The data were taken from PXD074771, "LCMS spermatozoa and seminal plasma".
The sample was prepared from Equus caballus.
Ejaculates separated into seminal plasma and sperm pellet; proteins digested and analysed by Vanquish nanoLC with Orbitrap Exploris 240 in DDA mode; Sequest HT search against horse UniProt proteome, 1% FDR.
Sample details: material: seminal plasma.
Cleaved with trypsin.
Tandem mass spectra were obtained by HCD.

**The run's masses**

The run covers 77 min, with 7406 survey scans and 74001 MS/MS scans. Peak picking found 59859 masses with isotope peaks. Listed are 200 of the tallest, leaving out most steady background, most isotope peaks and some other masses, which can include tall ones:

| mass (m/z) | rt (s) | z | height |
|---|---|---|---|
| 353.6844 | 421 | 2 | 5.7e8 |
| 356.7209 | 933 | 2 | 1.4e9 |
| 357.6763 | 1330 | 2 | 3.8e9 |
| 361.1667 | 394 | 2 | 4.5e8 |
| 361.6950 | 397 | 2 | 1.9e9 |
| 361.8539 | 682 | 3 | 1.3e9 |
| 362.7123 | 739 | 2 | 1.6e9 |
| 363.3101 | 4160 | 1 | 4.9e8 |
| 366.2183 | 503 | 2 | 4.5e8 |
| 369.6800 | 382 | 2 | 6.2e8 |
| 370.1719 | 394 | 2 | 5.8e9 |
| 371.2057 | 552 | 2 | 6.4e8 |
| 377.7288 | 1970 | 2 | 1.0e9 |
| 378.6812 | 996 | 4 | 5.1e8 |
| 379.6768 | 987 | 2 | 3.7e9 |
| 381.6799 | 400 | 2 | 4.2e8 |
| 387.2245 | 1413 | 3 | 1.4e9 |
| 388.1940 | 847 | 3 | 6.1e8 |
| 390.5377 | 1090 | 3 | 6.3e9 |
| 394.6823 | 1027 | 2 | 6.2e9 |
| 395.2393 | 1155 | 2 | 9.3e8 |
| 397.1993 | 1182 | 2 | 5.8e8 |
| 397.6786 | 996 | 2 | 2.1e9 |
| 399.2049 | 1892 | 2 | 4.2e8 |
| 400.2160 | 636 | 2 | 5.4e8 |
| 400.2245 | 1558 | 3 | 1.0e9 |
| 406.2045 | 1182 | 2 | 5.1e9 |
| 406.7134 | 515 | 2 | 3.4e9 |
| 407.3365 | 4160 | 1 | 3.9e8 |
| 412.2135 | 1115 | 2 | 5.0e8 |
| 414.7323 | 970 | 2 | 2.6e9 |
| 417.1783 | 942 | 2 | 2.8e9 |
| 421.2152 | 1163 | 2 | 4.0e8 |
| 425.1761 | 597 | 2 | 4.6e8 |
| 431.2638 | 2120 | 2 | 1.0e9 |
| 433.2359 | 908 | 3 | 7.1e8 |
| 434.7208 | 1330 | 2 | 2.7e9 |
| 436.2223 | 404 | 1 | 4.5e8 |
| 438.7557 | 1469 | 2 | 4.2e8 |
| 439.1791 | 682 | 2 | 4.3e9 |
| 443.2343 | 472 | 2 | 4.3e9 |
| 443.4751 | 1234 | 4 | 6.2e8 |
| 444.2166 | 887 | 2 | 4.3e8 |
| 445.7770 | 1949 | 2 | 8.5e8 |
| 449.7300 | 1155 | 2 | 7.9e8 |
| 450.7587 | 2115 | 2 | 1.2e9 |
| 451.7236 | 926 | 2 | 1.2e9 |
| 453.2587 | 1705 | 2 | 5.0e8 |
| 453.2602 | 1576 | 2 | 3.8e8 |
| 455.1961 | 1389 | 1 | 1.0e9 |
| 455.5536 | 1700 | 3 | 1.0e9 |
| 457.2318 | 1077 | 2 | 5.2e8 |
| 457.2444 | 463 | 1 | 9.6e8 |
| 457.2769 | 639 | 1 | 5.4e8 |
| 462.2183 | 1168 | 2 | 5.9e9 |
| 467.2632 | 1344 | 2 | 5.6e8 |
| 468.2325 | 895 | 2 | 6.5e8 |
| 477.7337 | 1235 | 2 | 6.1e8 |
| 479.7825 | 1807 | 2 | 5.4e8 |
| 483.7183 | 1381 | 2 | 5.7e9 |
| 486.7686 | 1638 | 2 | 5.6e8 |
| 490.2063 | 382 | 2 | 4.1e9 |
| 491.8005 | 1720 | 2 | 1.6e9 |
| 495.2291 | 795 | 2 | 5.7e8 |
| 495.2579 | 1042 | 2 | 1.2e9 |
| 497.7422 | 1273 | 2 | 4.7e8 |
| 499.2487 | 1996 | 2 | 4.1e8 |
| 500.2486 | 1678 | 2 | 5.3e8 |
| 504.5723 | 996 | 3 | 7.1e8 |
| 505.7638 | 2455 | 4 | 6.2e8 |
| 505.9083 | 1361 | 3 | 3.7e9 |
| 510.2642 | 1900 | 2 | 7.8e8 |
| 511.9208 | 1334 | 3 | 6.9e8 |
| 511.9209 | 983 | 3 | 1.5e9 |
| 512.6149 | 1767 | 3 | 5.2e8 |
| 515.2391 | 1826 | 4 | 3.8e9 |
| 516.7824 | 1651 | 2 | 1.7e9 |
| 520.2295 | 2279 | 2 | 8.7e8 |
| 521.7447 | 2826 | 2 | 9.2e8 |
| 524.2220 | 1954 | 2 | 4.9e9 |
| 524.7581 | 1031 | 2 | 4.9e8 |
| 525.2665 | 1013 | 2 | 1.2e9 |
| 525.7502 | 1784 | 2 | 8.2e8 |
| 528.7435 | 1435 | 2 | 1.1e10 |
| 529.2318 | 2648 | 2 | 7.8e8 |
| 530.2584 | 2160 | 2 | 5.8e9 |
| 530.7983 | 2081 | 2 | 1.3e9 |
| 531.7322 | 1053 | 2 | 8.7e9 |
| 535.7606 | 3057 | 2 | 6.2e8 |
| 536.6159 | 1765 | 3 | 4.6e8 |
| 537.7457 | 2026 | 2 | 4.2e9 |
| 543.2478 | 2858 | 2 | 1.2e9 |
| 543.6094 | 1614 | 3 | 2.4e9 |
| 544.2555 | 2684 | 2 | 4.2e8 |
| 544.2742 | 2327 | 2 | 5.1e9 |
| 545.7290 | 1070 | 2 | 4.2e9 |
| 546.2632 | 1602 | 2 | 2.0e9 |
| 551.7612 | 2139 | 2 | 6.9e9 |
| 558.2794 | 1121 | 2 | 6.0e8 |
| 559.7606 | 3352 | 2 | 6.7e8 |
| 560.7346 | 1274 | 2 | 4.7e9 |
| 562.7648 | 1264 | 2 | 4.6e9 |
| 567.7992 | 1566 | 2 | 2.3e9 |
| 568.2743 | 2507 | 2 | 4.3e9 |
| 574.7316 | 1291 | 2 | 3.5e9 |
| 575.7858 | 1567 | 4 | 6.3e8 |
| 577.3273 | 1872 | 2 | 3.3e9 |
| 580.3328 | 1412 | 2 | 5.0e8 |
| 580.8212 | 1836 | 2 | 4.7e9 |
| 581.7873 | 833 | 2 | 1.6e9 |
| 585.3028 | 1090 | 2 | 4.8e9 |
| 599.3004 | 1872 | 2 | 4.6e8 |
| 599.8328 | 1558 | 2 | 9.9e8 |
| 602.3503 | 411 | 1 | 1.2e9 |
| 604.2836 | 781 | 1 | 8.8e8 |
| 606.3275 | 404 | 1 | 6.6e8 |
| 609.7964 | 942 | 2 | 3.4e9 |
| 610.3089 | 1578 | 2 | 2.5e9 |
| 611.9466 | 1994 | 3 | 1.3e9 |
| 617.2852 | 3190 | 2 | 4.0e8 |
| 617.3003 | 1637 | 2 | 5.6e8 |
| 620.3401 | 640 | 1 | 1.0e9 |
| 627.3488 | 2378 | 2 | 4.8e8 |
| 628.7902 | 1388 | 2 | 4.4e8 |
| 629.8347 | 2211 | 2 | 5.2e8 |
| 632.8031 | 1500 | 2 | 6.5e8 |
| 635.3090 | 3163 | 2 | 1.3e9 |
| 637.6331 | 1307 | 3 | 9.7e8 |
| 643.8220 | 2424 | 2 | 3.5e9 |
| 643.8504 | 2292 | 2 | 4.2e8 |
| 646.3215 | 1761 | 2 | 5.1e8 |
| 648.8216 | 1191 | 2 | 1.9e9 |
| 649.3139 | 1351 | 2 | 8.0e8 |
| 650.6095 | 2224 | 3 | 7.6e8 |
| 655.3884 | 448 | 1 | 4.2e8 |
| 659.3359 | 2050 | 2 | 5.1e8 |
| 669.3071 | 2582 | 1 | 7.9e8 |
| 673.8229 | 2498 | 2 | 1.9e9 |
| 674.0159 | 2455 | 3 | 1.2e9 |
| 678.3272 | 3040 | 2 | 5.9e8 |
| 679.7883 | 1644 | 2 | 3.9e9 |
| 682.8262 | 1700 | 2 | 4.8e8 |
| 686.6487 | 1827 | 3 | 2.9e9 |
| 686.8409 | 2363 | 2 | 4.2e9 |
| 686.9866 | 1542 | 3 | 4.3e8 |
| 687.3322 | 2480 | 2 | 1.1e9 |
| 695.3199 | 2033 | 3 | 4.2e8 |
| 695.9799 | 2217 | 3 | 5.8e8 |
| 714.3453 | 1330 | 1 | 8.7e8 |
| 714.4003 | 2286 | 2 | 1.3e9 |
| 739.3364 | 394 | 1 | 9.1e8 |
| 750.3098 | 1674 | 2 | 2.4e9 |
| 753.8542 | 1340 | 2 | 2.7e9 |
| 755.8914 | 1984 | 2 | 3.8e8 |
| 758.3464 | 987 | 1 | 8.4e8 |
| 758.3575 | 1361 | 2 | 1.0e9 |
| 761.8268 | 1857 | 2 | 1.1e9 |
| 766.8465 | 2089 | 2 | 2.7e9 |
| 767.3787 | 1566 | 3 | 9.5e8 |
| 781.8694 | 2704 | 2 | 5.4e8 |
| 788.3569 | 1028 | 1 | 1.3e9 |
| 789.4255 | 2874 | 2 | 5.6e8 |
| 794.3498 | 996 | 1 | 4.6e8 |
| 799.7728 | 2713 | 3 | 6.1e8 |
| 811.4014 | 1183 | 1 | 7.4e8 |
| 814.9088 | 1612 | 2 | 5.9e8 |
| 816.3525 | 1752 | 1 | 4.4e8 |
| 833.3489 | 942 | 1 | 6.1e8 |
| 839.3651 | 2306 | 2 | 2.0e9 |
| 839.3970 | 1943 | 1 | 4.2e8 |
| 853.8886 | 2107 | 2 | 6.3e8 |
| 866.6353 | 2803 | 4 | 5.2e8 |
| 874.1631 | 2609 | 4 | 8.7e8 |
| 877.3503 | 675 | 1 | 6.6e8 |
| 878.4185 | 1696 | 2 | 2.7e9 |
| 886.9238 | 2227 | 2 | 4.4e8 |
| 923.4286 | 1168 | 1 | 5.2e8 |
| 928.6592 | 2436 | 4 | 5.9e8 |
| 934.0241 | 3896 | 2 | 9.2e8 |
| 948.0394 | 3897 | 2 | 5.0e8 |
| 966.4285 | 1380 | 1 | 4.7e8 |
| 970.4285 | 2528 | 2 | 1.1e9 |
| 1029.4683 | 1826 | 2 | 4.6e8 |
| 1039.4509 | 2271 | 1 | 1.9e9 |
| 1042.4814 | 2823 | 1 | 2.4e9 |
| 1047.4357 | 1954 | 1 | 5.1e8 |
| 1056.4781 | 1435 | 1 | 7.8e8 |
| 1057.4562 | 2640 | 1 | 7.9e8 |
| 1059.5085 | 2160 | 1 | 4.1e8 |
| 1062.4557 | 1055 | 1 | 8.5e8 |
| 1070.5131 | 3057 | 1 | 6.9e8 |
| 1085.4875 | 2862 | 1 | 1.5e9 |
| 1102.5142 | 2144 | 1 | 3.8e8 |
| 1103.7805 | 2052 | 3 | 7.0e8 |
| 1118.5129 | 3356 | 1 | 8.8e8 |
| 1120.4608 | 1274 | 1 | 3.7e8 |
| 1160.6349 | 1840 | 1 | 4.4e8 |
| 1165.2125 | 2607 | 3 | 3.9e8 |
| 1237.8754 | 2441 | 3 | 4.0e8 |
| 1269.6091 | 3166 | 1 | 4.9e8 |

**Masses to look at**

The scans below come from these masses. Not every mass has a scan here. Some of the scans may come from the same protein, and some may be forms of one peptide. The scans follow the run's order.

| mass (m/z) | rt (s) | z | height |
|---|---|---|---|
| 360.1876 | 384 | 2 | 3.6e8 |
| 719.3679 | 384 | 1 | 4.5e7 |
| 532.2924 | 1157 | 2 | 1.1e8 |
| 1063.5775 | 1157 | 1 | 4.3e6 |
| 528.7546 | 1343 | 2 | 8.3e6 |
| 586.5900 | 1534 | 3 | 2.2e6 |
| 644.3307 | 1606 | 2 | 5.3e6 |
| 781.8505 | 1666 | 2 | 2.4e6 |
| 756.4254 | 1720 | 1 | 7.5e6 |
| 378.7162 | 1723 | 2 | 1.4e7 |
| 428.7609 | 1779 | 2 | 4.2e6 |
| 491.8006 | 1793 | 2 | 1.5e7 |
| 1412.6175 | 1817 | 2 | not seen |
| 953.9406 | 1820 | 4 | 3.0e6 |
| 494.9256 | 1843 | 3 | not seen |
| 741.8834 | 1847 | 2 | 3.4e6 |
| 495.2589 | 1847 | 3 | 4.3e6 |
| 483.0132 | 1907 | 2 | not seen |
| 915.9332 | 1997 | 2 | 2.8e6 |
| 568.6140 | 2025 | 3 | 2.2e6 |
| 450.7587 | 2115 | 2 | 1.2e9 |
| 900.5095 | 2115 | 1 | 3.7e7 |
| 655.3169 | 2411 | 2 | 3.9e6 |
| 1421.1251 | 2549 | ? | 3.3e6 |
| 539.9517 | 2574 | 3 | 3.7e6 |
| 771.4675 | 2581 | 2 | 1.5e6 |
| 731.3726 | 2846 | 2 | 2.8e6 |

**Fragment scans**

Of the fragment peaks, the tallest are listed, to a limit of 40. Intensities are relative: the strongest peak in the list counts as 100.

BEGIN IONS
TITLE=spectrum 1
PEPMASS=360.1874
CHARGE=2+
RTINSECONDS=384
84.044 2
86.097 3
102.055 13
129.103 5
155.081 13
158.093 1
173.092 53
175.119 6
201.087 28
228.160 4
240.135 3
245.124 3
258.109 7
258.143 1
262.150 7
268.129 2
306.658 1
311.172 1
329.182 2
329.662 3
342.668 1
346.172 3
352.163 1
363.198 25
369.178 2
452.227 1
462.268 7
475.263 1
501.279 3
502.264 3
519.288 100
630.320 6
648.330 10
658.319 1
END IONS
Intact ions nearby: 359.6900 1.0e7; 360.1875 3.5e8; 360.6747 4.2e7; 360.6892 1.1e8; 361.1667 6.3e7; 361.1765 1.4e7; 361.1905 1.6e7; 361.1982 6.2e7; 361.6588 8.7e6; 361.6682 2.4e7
Peak assignments:
175.119  y1 +R
262.150  y2 +S
363.198  y3 +T
462.268  y4 +V
519.288  y5 +G
648.330  y6 +E
201.087  b2 +AE
258.109  b3 +G
158.093  y1-NH3
245.124  y2-NH3
346.172  y3-NH3
501.279  y5-H2O
502.264  y5-NH3
630.320  y6-H2O
173.092  a2
240.135  int(GVT-H2O)
258.143  int(GVT)
84.044  Imm-E-H2O
102.055  Imm-E
First choice: AEGVTSR (near certain)
Source protein: BPI fold-containing family A member 1 (A0A5F5PKG3)

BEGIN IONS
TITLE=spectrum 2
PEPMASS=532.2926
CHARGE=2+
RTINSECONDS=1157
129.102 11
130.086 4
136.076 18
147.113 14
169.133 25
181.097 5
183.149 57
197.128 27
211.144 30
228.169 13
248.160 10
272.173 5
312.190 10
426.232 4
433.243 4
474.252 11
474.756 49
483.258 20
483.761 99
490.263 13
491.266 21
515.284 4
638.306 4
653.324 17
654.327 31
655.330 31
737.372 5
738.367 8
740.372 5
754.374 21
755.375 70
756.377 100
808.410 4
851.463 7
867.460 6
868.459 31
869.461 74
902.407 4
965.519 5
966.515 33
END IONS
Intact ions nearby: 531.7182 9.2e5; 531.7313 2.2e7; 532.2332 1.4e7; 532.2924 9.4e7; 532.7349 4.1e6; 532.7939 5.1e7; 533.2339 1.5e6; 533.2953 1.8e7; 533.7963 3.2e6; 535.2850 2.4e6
Peak assignments:
147.113  y1 +K
248.160  y2 +T
433.243  y4 +GQ
490.263  y5 +G
653.324  y6 +Y
754.374  y7 +T
867.460  y8 +L
197.128  b2 +VP
129.102  y1-H2O
130.086  y1-NH3
169.133  a2
136.076  Imm-Y
First choice: VPLTYGGQTK (near certain)
Source protein: Joining chain of multimeric IgA and IgM (A0A9L0RV55)

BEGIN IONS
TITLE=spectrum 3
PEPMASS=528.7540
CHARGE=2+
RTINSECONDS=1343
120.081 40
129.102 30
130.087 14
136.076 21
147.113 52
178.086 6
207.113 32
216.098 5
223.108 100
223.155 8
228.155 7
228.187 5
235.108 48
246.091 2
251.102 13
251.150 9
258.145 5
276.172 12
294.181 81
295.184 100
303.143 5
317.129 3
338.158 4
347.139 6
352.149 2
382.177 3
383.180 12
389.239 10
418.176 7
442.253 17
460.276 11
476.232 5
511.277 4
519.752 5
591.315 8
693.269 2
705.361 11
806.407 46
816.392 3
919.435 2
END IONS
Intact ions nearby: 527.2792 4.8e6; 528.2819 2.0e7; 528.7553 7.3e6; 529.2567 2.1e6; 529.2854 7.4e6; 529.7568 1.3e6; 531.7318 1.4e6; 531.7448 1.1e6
Peak assignments:
147.113  y1 +K
389.239  y3 +LE
460.276  y4 +A
591.315  y5 +M
705.361  y6 +N
806.407  y7 +T
251.102  b2 +SY
352.149  b3 +T
129.102  y1-H2O
130.087  y1-NH3
258.145  y2-H2O
476.232  y8-H2O^2
223.108  a2
519.752  precursor-H2O^2
317.129  int(NMA)
347.139  int(TNM)
418.176  int(TNMA)
136.076  Imm-Y
First choice: SYTNMALEK (near certain)
Source protein: Solute carrier family 5 member 12 (SLC5A12, F7AKS1)

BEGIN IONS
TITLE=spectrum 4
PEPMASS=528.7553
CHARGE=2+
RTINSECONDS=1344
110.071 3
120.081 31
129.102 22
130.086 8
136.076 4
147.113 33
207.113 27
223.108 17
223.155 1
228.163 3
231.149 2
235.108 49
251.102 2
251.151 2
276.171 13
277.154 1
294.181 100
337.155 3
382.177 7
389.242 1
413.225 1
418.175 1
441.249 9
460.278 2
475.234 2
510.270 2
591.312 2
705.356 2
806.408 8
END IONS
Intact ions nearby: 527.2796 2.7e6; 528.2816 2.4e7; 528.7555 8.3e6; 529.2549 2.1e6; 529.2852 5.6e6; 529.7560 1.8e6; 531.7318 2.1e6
The same precursor as scan 3 and at about the same time. Recurring here: that scan's b2, y1, y3, y4, y5, y6 and y7.
Peak assignments:
147.113  y1 +K
389.242  y3 +LE
460.278  y4 +A
591.312  y5 +M
705.356  y6 +N
806.408  y7 +T
251.102  b2 +SY
129.102  y1-H2O
130.086  y1-NH3
223.108  a2
418.175  int(TNMA)
136.076  Imm-Y
First choice: SYTNMALEK (near certain)
Source protein: Solute carrier family 5 member 12 (SLC5A12, F7AKS1)

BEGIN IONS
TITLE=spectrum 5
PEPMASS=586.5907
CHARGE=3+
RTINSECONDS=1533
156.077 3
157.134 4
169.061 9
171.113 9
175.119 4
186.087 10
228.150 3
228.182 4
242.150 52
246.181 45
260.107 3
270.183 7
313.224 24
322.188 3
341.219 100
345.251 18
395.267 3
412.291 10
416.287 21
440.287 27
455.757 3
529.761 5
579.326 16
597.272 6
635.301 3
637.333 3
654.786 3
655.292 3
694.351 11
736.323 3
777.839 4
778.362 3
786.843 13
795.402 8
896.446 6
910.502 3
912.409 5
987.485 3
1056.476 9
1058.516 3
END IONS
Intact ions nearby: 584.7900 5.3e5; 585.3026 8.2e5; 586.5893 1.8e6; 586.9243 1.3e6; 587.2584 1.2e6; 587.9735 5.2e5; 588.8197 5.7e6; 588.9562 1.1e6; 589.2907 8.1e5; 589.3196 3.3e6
Peak assignments:
175.119  y1 +R
322.188  y2 +F
579.326  y5 +GSL
694.351  y6 +D
795.402  y7 +T
896.446  y8 +T
1056.476  y9 +C(cam)
597.272  y10^2 +H
654.786  y11^2 +D
736.323  y12^2 +Y
786.843  y13^2 +T
186.087  b2 +GQ
777.839  y13-H2O^2
169.061  b2-NH3
655.292  y11^2 iso1
First choice: GQTYDHC(cam)TTDGSLFR (likely)

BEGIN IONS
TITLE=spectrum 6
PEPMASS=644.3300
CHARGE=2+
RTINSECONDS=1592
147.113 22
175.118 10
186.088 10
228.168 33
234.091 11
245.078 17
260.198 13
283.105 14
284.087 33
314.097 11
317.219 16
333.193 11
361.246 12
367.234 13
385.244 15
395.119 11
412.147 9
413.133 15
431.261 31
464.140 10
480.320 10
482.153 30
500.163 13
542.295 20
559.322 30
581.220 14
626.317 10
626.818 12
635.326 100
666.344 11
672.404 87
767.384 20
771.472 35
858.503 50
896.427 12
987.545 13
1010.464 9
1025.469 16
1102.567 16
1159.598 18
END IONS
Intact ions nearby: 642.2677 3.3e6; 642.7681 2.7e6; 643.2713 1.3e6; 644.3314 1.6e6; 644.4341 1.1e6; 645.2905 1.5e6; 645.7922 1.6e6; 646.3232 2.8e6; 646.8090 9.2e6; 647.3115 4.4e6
Peak assignments:
147.113  y1 +K
260.198  y2 +L
317.219  y3 +G
431.261  y4 +N
559.322  y5 +Q
672.404  y6 +L
771.472  y7 +V
858.503  y8 +S
987.545  y9 +E
1102.567  y10 +D
1159.598  y11 +G
186.088  b2 +QG
542.295  y5-NH3
283.105  b3-H2O
284.087  b3-NH3
412.147  b4-H2O
413.133  b4-NH3
500.163  b5-NH3
1010.464  b10-H2O
635.326  precursor-H2O^2
245.078  int(DE)
First choice: QGDESVLQNGLK (near certain)
Source protein: Solute carrier family 5 member 12 (SLC5A12, F7AKS1)

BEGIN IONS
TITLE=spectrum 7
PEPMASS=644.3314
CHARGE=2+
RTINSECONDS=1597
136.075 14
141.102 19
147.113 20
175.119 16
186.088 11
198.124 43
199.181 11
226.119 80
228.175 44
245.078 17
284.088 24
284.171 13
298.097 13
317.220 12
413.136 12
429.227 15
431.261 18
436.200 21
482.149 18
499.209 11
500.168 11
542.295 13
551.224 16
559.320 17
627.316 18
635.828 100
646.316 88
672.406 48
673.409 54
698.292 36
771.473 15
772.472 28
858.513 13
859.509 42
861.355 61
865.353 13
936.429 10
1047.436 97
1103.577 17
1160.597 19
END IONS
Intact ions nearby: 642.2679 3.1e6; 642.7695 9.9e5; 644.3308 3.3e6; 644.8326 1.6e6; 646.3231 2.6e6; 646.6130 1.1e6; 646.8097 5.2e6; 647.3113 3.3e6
The same precursor as scan 6 and at about the same time. Shared peaks include that scan's b2, y1, y3, y4, y5, y6, y7 and y8.
Peak assignments:
147.113  y1 +K
317.220  y3 +GL
431.261  y4 +N
559.320  y5 +Q
672.406  y6 +L
771.473  y7 +V
858.513  y8 +S
186.088  b2 +QG
542.295  y5-NH3
284.088  b3-NH3
413.136  b4-NH3
500.168  b5-NH3
First choice: QGDESVLQNGLK (near certain)
Source protein: Solute carrier family 5 member 12 (SLC5A12, F7AKS1)

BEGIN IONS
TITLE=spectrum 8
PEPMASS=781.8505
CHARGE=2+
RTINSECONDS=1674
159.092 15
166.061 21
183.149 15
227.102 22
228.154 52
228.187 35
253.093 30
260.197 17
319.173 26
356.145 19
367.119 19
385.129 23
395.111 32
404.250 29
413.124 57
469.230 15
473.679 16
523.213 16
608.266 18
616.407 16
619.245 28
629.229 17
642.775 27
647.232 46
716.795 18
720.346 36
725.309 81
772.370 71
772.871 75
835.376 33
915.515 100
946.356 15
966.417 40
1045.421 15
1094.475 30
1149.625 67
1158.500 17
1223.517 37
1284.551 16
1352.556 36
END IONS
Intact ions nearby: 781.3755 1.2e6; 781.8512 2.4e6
Peak assignments:
319.173  y3 +GSR
720.346  y6 +QC(cam)I
835.376  y7 +D
966.417  y8 +M
1094.475  y9 +Q
1223.517  y10 +E
1352.556  y11 +E
725.309  y12^2 +P
469.230  b4
716.795  y12-NH3^2
183.149  a2
356.145  int(PEE)
First choice: LPEEQMDQC(cam)IGSR (near certain)
Source protein: Peptidase S1 domain-containing protein (A0A3Q2HLG8)

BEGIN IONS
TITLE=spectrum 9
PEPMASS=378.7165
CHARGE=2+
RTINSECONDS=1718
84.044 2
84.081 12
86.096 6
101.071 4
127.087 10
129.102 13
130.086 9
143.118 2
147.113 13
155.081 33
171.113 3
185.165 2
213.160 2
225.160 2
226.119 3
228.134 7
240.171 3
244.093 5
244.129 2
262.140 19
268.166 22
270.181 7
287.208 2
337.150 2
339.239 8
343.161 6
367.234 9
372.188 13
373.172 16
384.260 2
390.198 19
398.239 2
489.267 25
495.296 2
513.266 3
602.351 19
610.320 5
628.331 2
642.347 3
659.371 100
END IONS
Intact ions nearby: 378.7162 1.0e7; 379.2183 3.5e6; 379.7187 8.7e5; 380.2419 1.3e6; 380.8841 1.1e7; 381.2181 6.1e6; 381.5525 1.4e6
Peak assignments:
147.113  y1 +K
262.140  y2 +D
390.198  y3 +Q
489.267  y4 +V
602.351  y5 +L
659.371  y6 +G
155.081  b2 +PG
268.166  b3 +L
367.234  b4 +V
495.296  b5 +Q
610.320  b6 +D
129.102  y1-H2O
130.086  y1-NH3
244.129  y2-H2O
372.188  y3-H2O
373.172  y3-NH3
642.347  y6-NH3
127.087  a2
240.171  a3
339.239  a4
143.118  int(GL-CO)
171.113  int(GL)
185.165  int(LV-CO)
213.160  int(LV)
228.134  int(VQ)
244.093  int(QD)
270.181  int(GLV)
343.161  int(VQD)
398.239  int(GLVQ)
84.044  Imm-Q-NH3
84.081  Imm-K-NH3
86.096  Imm-L/I
101.071  Imm-Q
First choice: PGLVQDK (near certain)
Source protein: BPI fold-containing family A member 1 (A0A5F5PKG3)

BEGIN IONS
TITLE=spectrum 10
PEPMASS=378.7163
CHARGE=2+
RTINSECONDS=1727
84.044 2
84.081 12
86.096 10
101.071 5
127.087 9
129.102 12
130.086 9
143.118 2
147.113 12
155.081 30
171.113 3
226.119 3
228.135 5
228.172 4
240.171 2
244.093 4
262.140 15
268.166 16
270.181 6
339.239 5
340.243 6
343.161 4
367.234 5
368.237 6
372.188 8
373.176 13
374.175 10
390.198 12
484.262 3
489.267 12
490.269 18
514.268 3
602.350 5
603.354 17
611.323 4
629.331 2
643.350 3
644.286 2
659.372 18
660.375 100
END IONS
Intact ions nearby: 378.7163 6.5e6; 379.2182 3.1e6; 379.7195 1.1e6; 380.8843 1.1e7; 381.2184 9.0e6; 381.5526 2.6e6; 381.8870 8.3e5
The same precursor as scan 9 and at about the same time. The peaks in common include that scan's b3, b4, y1, y2, y3, y4, y5 and y6.
Peak assignments:
147.113  y1 +K
262.140  y2 +D
390.198  y3 +Q
489.267  y4 +V
602.350  y5 +L
659.372  y6 +G
155.081  b2 +PG
268.166  b3 +L
367.234  b4 +V
129.102  y1-H2O
130.086  y1-NH3
372.188  y3-H2O
373.176  y3-NH3
127.087  a2
240.171  a3
339.239  a4
143.118  int(GL-CO)
171.113  int(GL)
228.135  int(VQ)
244.093  int(QD)
270.181  int(GLV)
343.161  int(VQD)
84.044  Imm-Q-NH3
84.081  Imm-K-NH3
86.096  Imm-L/I
101.071  Imm-Q
First choice: PGLVQDK (near certain)
Source protein: BPI fold-containing family A member 1 (A0A5F5PKG3)

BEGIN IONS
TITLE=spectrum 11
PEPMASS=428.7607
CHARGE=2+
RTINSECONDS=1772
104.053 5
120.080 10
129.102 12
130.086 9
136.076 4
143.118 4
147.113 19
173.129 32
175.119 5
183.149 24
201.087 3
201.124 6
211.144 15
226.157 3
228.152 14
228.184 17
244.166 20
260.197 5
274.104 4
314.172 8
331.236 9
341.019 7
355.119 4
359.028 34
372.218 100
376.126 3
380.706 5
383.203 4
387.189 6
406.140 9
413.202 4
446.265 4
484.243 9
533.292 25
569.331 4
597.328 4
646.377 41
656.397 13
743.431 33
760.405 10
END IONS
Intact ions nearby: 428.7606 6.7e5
Peak assignments:
147.113  y1 +K
260.197  y2 +L
331.236  y3 +A
446.265  y4 +D
533.292  y5 +S
646.377  y6 +L
743.431  y7 +P
372.218  y7^2
211.144  b2 +LP
597.328  b6
129.102  y1-H2O
130.086  y1-NH3
183.149  a2
569.331  a6
173.129  int(LS-CO)
201.124  int(LS)
274.104  int(SDA)
387.189  int(LSDA)
413.202  int(PLSD)
484.243  int(PLSDA)
First choice: LPLSDALK (near certain)
Source protein: BPI fold-containing family A member 1 (A0A5F5PKG3)

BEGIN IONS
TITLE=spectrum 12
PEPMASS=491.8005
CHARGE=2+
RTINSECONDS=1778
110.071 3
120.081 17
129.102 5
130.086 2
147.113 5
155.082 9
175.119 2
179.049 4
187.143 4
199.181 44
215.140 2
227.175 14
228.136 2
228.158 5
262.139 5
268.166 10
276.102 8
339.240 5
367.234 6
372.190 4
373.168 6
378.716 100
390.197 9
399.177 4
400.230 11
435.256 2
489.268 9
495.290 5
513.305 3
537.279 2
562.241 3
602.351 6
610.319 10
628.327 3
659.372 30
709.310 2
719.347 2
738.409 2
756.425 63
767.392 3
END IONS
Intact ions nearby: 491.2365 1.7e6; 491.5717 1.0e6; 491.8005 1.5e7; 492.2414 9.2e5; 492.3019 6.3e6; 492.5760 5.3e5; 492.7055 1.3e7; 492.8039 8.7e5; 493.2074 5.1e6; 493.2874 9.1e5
Compared with scan 9, this peptide measures about 226.17 Da heavier. The peaks in common include scan 9's y1, y2, y3, y4, y5 and y6.
Peak assignments:
147.113  y1 +K
262.139  y2 +D
390.197  y3 +Q
489.268  y4 +V
602.351  y5 +L
659.372  y6 +G
756.425  y7 +P
378.716  y7^2
435.256  y8^2 +L
227.175  b2 +IL
129.102  y1-H2O
130.086  y1-NH3
372.190  y3-H2O
373.168  y3-NH3
738.409  y7-H2O
199.181  a2
155.082  int(PG)
228.136  int(VQ)
268.166  int(LPG)
367.234  int(PGLV)
495.290  int(PGLVQ)
610.319  int(PGLVQD)
First choice: ILPGLVQDK (near certain)
Source protein: BPI fold-containing family A member 1 (A0A5F5PKG3)

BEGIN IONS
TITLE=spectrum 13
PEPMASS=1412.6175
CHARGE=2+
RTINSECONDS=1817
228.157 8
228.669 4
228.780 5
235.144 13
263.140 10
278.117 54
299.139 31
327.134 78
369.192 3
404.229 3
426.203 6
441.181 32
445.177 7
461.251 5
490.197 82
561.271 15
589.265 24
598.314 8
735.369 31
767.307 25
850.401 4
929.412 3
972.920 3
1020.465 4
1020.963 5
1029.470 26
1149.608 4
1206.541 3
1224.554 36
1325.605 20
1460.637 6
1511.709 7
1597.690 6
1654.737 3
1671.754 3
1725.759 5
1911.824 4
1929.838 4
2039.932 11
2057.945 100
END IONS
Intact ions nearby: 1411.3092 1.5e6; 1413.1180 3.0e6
Peak assignments: none
First choice: none found

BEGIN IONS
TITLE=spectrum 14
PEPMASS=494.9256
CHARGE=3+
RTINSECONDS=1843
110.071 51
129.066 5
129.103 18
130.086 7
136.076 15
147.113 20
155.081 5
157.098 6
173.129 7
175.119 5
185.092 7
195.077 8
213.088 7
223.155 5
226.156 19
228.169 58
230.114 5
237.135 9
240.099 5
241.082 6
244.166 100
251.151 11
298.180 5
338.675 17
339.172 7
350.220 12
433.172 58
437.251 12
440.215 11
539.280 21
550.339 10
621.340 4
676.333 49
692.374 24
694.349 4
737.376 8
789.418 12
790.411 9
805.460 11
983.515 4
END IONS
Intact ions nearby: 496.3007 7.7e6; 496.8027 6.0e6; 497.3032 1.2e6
Peak assignments:
147.113  y1 +K
244.166  y2 +P
676.333  y6
338.675  y6^2
789.418  y7 +L
694.349  b6
129.103  y1-H2O
130.086  y1-NH3
226.156  y2-H2O
240.099  b2-H2O
241.082  b2-NH3
440.215  b4-H2O
539.280  b5-H2O
339.172  b6-NH3^2
790.411  b7-NH3
230.114  a2
155.081  int(PG)
185.092  int(DP-CO)
213.088  int(DP)
223.155  int(HL-CO)
237.135  int(VH)
251.151  int(HL)
350.220  int(LVH)
433.172  int(PGYD)
437.251  int(SLVH)
110.071  Imm-H
136.076  Imm-Y
First choice: QESLVHLPGYDPK (very likely)
Source protein: Solute carrier family 5 member 12 (SLC5A12, F7AKS1)

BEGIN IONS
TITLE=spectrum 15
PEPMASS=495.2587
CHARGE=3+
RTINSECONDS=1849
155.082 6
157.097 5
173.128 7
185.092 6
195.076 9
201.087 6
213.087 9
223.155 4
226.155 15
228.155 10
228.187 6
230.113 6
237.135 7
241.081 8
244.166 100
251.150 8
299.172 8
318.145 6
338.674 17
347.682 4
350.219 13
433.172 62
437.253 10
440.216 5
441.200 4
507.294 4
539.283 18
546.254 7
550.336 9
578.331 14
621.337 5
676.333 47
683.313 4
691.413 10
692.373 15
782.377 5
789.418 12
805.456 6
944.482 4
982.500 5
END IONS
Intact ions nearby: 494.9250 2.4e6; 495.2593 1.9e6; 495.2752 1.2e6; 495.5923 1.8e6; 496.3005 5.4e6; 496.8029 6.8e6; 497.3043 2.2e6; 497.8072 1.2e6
Peak assignments:
244.166  y2 +PK
676.333  y6
338.674  y6^2
789.418  y7 +L
347.682  b6^2
226.155  y2-H2O
241.081  b2-NH3
440.216  b4-H2O
441.200  b4-NH3
539.283  b5-H2O
944.482  b9-NH3
230.113  a2
155.082  int(PG)
185.092  int(DP-CO)
213.087  int(DP)
223.155  int(HL-CO)
237.135  int(VH)
251.150  int(HL)
318.145  int(PGY)
350.219  int(LVH)
433.172  int(PGYD)
437.253  int(SLVH)
First choice: QESLVHLPGYDPK isolated at M+1 (very likely)
Source protein: Solute carrier family 5 member 12 (SLC5A12, F7AKS1)

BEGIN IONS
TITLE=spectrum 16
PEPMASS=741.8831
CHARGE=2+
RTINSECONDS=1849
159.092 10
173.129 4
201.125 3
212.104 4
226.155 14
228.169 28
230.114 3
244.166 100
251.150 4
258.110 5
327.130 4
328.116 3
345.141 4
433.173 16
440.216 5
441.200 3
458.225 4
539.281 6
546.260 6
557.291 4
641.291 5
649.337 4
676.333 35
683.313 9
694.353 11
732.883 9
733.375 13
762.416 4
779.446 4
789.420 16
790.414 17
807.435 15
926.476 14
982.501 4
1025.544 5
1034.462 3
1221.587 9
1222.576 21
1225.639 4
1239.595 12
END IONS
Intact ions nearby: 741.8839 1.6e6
The same neutral mass as scan 14, at another charge and at about the same time. The peaks in common include that scan's b6, y2, y6 and y7.
Peak assignments:
244.166  y2 +PK
676.333  y6
789.420  y7 +L
926.476  y8 +H
1025.544  y9 +V
258.110  b2 +QE
345.141  b3 +S
458.225  b4 +L
557.291  b5 +V
694.353  b6 +H
807.435  b7 +L
1239.595  b11
226.155  y2-H2O
327.130  b3-H2O
328.116  b3-NH3
440.216  b4-H2O
441.200  b4-NH3
539.281  b5-H2O
790.414  b7-NH3
1221.587  b11-H2O
1222.576  b11-NH3
230.114  a2
779.446  a7
732.883  precursor-H2O^2
733.375  precursor-NH3^2
173.129  int(SL-CO)
201.125  int(SL)
251.150  int(HL)
433.173  int(PGYD)
First choice: QESLVHLPGYDPK (near certain)
Source protein: Solute carrier family 5 member 12 (SLC5A12, F7AKS1)

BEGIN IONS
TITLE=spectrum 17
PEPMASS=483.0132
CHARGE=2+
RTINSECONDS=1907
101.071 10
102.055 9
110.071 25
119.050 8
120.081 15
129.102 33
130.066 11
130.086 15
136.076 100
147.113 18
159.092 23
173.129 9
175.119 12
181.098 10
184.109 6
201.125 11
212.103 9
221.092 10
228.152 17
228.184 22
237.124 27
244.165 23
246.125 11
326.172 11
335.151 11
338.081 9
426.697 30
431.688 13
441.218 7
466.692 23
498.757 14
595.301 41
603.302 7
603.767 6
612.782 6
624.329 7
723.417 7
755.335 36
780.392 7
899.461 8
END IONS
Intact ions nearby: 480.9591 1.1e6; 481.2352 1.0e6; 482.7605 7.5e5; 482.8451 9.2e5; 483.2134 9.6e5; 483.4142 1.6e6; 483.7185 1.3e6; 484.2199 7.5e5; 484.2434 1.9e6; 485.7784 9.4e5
Peak assignments: none
First choice: no reliable match

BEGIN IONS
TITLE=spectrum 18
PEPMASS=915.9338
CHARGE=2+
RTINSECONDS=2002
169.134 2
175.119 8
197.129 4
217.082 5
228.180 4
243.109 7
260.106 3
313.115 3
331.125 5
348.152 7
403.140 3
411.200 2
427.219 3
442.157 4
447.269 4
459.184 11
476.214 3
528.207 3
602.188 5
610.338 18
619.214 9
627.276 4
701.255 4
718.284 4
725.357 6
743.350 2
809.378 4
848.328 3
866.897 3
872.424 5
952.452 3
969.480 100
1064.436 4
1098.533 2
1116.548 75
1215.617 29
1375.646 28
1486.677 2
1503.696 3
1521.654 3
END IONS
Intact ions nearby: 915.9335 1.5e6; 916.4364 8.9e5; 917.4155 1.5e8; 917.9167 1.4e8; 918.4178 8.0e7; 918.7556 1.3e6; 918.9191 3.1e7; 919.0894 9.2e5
Peak assignments:
1064.436  y8
1521.654  y12
197.129  b2 +VP
1098.533  b10-NH3
1375.646  b12-H2O
169.134  a2
First choice: VPLTDLQTC(cam)SDYYQK (toss-up)
Source protein: Peptidase S1 domain-containing protein (A0A3Q2HLG8), if the peptide is right

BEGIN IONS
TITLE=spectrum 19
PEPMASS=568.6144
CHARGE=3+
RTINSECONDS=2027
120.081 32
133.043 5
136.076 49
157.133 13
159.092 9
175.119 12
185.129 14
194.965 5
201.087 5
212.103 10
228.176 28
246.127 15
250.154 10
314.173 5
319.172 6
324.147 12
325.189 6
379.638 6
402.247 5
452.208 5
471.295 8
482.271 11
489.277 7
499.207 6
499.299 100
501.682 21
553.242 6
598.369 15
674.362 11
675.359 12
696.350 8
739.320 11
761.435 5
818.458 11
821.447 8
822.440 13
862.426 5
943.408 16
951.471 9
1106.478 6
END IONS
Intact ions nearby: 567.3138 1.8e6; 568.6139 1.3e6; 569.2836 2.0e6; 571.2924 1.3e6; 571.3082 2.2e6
Peak assignments:
175.119  y1 +R
402.247  y3 +NL
499.299  y4 +P
250.154  y4^2
598.369  y5 +V
761.435  y6 +Y
818.458  y7 +G
324.147  b2 +WH
452.208  b3 +Q
739.320  b6 +TAD
943.408  b8 +FG
1106.478  b9 +Y
482.271  y4-NH3
212.103  int(PN)
325.189  int(PNL)
120.081  Imm-F
136.076  Imm-Y
159.092  Imm-W
First choice: WHQTADFGYVPNLR (near certain)
Source protein: Sialate O-acetylesterase (SIAE, F7AJB8)

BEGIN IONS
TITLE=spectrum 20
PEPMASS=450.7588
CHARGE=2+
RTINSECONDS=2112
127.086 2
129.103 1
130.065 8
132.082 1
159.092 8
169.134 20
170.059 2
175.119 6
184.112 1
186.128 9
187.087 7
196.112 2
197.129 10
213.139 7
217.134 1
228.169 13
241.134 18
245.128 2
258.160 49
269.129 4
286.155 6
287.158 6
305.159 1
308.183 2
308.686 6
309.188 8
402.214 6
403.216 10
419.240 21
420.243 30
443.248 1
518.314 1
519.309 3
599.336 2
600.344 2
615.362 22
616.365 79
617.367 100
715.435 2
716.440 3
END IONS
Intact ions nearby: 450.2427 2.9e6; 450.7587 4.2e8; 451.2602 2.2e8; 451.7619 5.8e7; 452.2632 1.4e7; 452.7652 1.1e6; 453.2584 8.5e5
Peak assignments:
175.119  y1 +R
419.240  y3 +PF
518.314  y4 +V
615.362  y5 +P
308.183  y5^2
286.155  b2 +WV
305.159  y2-NH3
402.214  y3-NH3
258.160  a2
159.092  Imm-W
First choice: WVPVPFR (near certain)
Source protein: BPI fold-containing family A member 1 (A0A5F5PKG3)

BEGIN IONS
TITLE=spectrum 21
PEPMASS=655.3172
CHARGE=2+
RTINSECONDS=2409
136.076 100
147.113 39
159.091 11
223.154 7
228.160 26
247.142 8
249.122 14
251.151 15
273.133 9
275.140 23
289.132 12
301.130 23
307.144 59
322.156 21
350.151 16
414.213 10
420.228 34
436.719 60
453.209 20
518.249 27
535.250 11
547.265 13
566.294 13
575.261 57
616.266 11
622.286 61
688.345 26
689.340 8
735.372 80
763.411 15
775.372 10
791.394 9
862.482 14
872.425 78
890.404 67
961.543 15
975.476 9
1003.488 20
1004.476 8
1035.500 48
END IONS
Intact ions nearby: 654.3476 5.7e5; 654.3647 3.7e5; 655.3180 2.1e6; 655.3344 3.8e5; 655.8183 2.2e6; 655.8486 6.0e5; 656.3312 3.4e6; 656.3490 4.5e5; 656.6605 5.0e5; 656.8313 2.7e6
Peak assignments:
147.113  y1 +K
307.144  y2 +C(cam)
420.228  y3 +L
535.250  y4 +D
622.286  y5 +S
735.372  y6 +L
872.425  y7 +H
436.719  y7^2
1035.500  y8 +Y
518.249  y8^2
275.140  b2 +(fo)-FV
575.261  b4 +YH
688.345  b5 +L
775.372  b6 +S
890.404  b7 +D
1003.488  b8 +L
289.132  y2-H2O
247.142  a2
547.265  a4
223.154  int(HL-CO)
251.151  int(HL)
273.133  int(YH-CO)
301.130  int(YH)
414.213  int(YHL)
453.209  int(HLSD)
136.076  Imm-Y
First choice: (fo)-FVYHLSDLC(cam)K (very likely)
Source protein: Joining chain of multimeric IgA and IgM (A0A9L0RV55)

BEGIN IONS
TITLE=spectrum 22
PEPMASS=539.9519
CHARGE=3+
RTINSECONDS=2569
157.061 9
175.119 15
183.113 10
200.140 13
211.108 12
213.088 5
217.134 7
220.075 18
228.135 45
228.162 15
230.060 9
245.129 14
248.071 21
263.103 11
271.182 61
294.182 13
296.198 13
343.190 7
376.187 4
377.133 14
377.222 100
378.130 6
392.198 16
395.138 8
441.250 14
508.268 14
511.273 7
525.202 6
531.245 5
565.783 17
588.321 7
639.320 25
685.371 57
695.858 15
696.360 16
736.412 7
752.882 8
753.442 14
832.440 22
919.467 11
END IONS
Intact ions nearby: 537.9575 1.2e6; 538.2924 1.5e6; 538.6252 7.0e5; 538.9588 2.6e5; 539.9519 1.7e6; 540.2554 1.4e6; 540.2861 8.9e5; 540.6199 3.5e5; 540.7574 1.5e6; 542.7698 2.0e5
Peak assignments:
175.119  y1 +R
271.182  y4^2 +PLR
753.442  y6 +PD
377.222  y6^2
508.268  y8^2 +FD
565.783  y9^2 +D
639.320  y10^2 +F
695.858  y11^2 +I
752.882  y12^2 +N
228.135  b2 +LN
736.412  y6-NH3
211.108  b2-NH3
200.140  a2
213.088  int(DP)
263.103  int(FD)
376.187  int(IFD)
378.130  int(DFD)
525.202  int(FDFD)
696.360  y11^2 iso1
First choice: LNIFDFDPDPLRR (near certain)
Source protein: Solute carrier family 5 member 12 (SLC5A12, F7AKS1)

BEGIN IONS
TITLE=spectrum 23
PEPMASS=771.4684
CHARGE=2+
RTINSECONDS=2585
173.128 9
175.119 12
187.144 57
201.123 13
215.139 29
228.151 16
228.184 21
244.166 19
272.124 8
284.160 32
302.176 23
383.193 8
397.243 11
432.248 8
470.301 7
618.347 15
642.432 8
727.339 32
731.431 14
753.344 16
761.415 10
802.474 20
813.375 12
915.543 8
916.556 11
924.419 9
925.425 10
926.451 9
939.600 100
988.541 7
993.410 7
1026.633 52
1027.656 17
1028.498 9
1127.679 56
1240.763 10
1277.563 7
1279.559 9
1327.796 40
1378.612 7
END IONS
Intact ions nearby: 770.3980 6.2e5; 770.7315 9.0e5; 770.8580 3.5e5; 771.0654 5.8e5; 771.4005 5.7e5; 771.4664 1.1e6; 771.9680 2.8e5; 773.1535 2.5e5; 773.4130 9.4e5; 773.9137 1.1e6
Peak assignments:
175.119  y1 +R
642.432  y6
939.600  y9 +PSL
470.301  y9^2
1026.633  y10 +S
1127.679  y11 +T
1240.763  y12 +L
1327.796  y13 +S
215.139  b2 +TI
284.160  b3-H2O
397.243  b4-H2O
187.144  a2
173.128  int(IS-CO)
201.123  int(IS)
272.124  int(SPS)
First choice: TISLTSPSLALAVIR (near certain)
Source protein: Adhesion G-protein coupled receptor G2 (ADGRG2, A0A5F5PG86)

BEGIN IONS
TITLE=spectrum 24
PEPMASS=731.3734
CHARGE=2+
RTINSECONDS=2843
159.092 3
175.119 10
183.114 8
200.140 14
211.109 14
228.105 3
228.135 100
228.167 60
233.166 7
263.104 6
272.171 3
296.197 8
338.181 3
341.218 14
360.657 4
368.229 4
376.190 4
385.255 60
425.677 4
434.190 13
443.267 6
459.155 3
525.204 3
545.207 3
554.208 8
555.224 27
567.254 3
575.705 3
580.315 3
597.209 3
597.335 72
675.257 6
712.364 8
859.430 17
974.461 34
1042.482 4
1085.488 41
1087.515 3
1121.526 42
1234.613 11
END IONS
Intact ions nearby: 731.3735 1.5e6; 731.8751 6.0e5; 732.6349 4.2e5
Relative to scan 22, this peptide measures about 156.10 Da lighter. Shared peaks include scan 22's b2 and y1. Moved by the same mass: scan 22's y6 to 597.335 (y5 here).
Peak assignments:
175.119  y1 +R
385.255  y3 +PL
597.335  y5 +PD
712.364  y6 +D
859.430  y7 +F
974.461  y8 +D
1121.526  y9 +F
1234.613  y10 +I
228.135  b2 +LN
341.218  b3 +I
368.229  y3-NH3
580.315  y5-NH3
211.109  b2-NH3
200.140  a2
263.104  int(FD)
376.190  int(IFD)
First choice: LNIFDFDPDPLR (near certain)
Source protein: Solute carrier family 5 member 12 (SLC5A12, F7AKS1)

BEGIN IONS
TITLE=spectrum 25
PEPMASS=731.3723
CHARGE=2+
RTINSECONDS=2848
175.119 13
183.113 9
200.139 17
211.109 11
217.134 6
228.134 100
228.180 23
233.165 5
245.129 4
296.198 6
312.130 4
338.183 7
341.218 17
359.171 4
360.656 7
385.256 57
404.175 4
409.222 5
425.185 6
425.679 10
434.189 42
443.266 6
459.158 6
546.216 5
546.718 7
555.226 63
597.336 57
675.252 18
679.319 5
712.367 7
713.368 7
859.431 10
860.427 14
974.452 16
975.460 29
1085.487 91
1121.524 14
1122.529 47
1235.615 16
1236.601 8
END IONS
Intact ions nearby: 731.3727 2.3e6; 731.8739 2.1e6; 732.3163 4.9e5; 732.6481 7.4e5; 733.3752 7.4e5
The same precursor as scan 24 and at about the same time. The peaks in common include that scan's b3, y1, y3, y5, y6, y7, y8 and y9.
Peak assignments:
175.119  y1 +R
385.256  y3 +PL
597.336  y5 +PD
712.367  y6 +D
859.431  y7 +F
974.452  y8 +D
1121.524  y9 +F
228.134  b2 +LN
341.218  b3 +I
211.109  b2-NH3
200.139  a2
First choice: LNIFDFDPDPLR (near certain)
Source protein: Solute carrier family 5 member 12 (SLC5A12, F7AKS1)

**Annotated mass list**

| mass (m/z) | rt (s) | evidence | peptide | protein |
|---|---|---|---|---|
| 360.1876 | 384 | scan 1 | AEGVTSR | BPI fold-containing family A member 1 (A0A5F5PKG3) |
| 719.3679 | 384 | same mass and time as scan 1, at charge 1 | AEGVTSR | BPI fold-containing family A member 1 (A0A5F5PKG3) |
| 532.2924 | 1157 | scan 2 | VPLTYGGQTK | Joining chain of multimeric IgA and IgM (A0A9L0RV55) |
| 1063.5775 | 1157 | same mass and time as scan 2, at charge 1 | VPLTYGGQTK | Joining chain of multimeric IgA and IgM (A0A9L0RV55) |
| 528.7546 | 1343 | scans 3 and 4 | SYTNMALEK | SLC5A12 |
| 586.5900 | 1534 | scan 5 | GQTYDHC(cam)TTDGSLFR (uncertain) | - |
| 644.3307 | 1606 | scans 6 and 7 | QGDESVLQNGLK | SLC5A12 |
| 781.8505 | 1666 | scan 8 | LPEEQMDQC(cam)IGSR | Peptidase S1 domain-containing protein (A0A3Q2HLG8) |
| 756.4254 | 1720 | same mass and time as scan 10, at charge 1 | PGLVQDK | BPI fold-containing family A member 1 (A0A5F5PKG3) |
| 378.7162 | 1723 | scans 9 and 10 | PGLVQDK | BPI fold-containing family A member 1 (A0A5F5PKG3) |
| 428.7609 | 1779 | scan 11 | LPLSDALK | BPI fold-containing family A member 1 (A0A5F5PKG3) |
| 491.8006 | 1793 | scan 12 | ILPGLVQDK | BPI fold-containing family A member 1 (A0A5F5PKG3) |
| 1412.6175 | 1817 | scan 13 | no label | - |
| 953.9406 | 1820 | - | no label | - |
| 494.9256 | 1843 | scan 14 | QESLVHLPGYDPK | SLC5A12 |
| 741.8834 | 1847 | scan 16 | QESLVHLPGYDPK | SLC5A12 |
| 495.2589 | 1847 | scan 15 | QESLVHLPGYDPK isolated at M+1 | SLC5A12 |
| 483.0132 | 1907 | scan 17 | no label | - |
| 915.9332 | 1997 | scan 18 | VPLTDLQTC(cam)SDYYQK (uncertain) | Peptidase S1 domain-containing protein (A0A3Q2HLG8), if the peptide is right |
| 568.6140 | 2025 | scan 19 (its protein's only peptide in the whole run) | WHQTADFGYVPNLR | SIAE (rests on one peptide) |
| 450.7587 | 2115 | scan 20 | WVPVPFR | BPI fold-containing family A member 1 (A0A5F5PKG3) |
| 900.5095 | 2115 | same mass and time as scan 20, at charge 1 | WVPVPFR | BPI fold-containing family A member 1 (A0A5F5PKG3) |
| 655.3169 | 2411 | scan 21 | (fo)-FVYHLSDLC(cam)K | Joining chain of multimeric IgA and IgM (A0A9L0RV55) |
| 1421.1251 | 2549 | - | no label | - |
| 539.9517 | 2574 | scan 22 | LNIFDFDPDPLRR | SLC5A12 |
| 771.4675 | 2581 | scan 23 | TISLTSPSLALAVIR | ADGRG2 |
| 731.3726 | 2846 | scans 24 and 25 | LNIFDFDPDPLR | SLC5A12 |

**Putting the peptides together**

- Scans 1, 9, 10, 11, 12 and 20: 5 peptides of BPI fold-containing family A member 1 (A0A5F5PKG3). These scans cover residues 71-85, 192-198 and 207-215 of its 248 residues.
- Scans 2 and 21: 2 peptides of Joining chain of multimeric IgA and IgM (A0A9L0RV55). These scans cover residues 277-286 and 328-337 of its 351 residues.
- Scans 3, 4, 6, 7, 14, 15, 16, 22, 24 and 25: 5 peptides of Solute carrier family 5 member 12 (SLC5A12, F7AKS1). These scans cover residues 223-235, 581-605 and 608-616 of its 620 residues.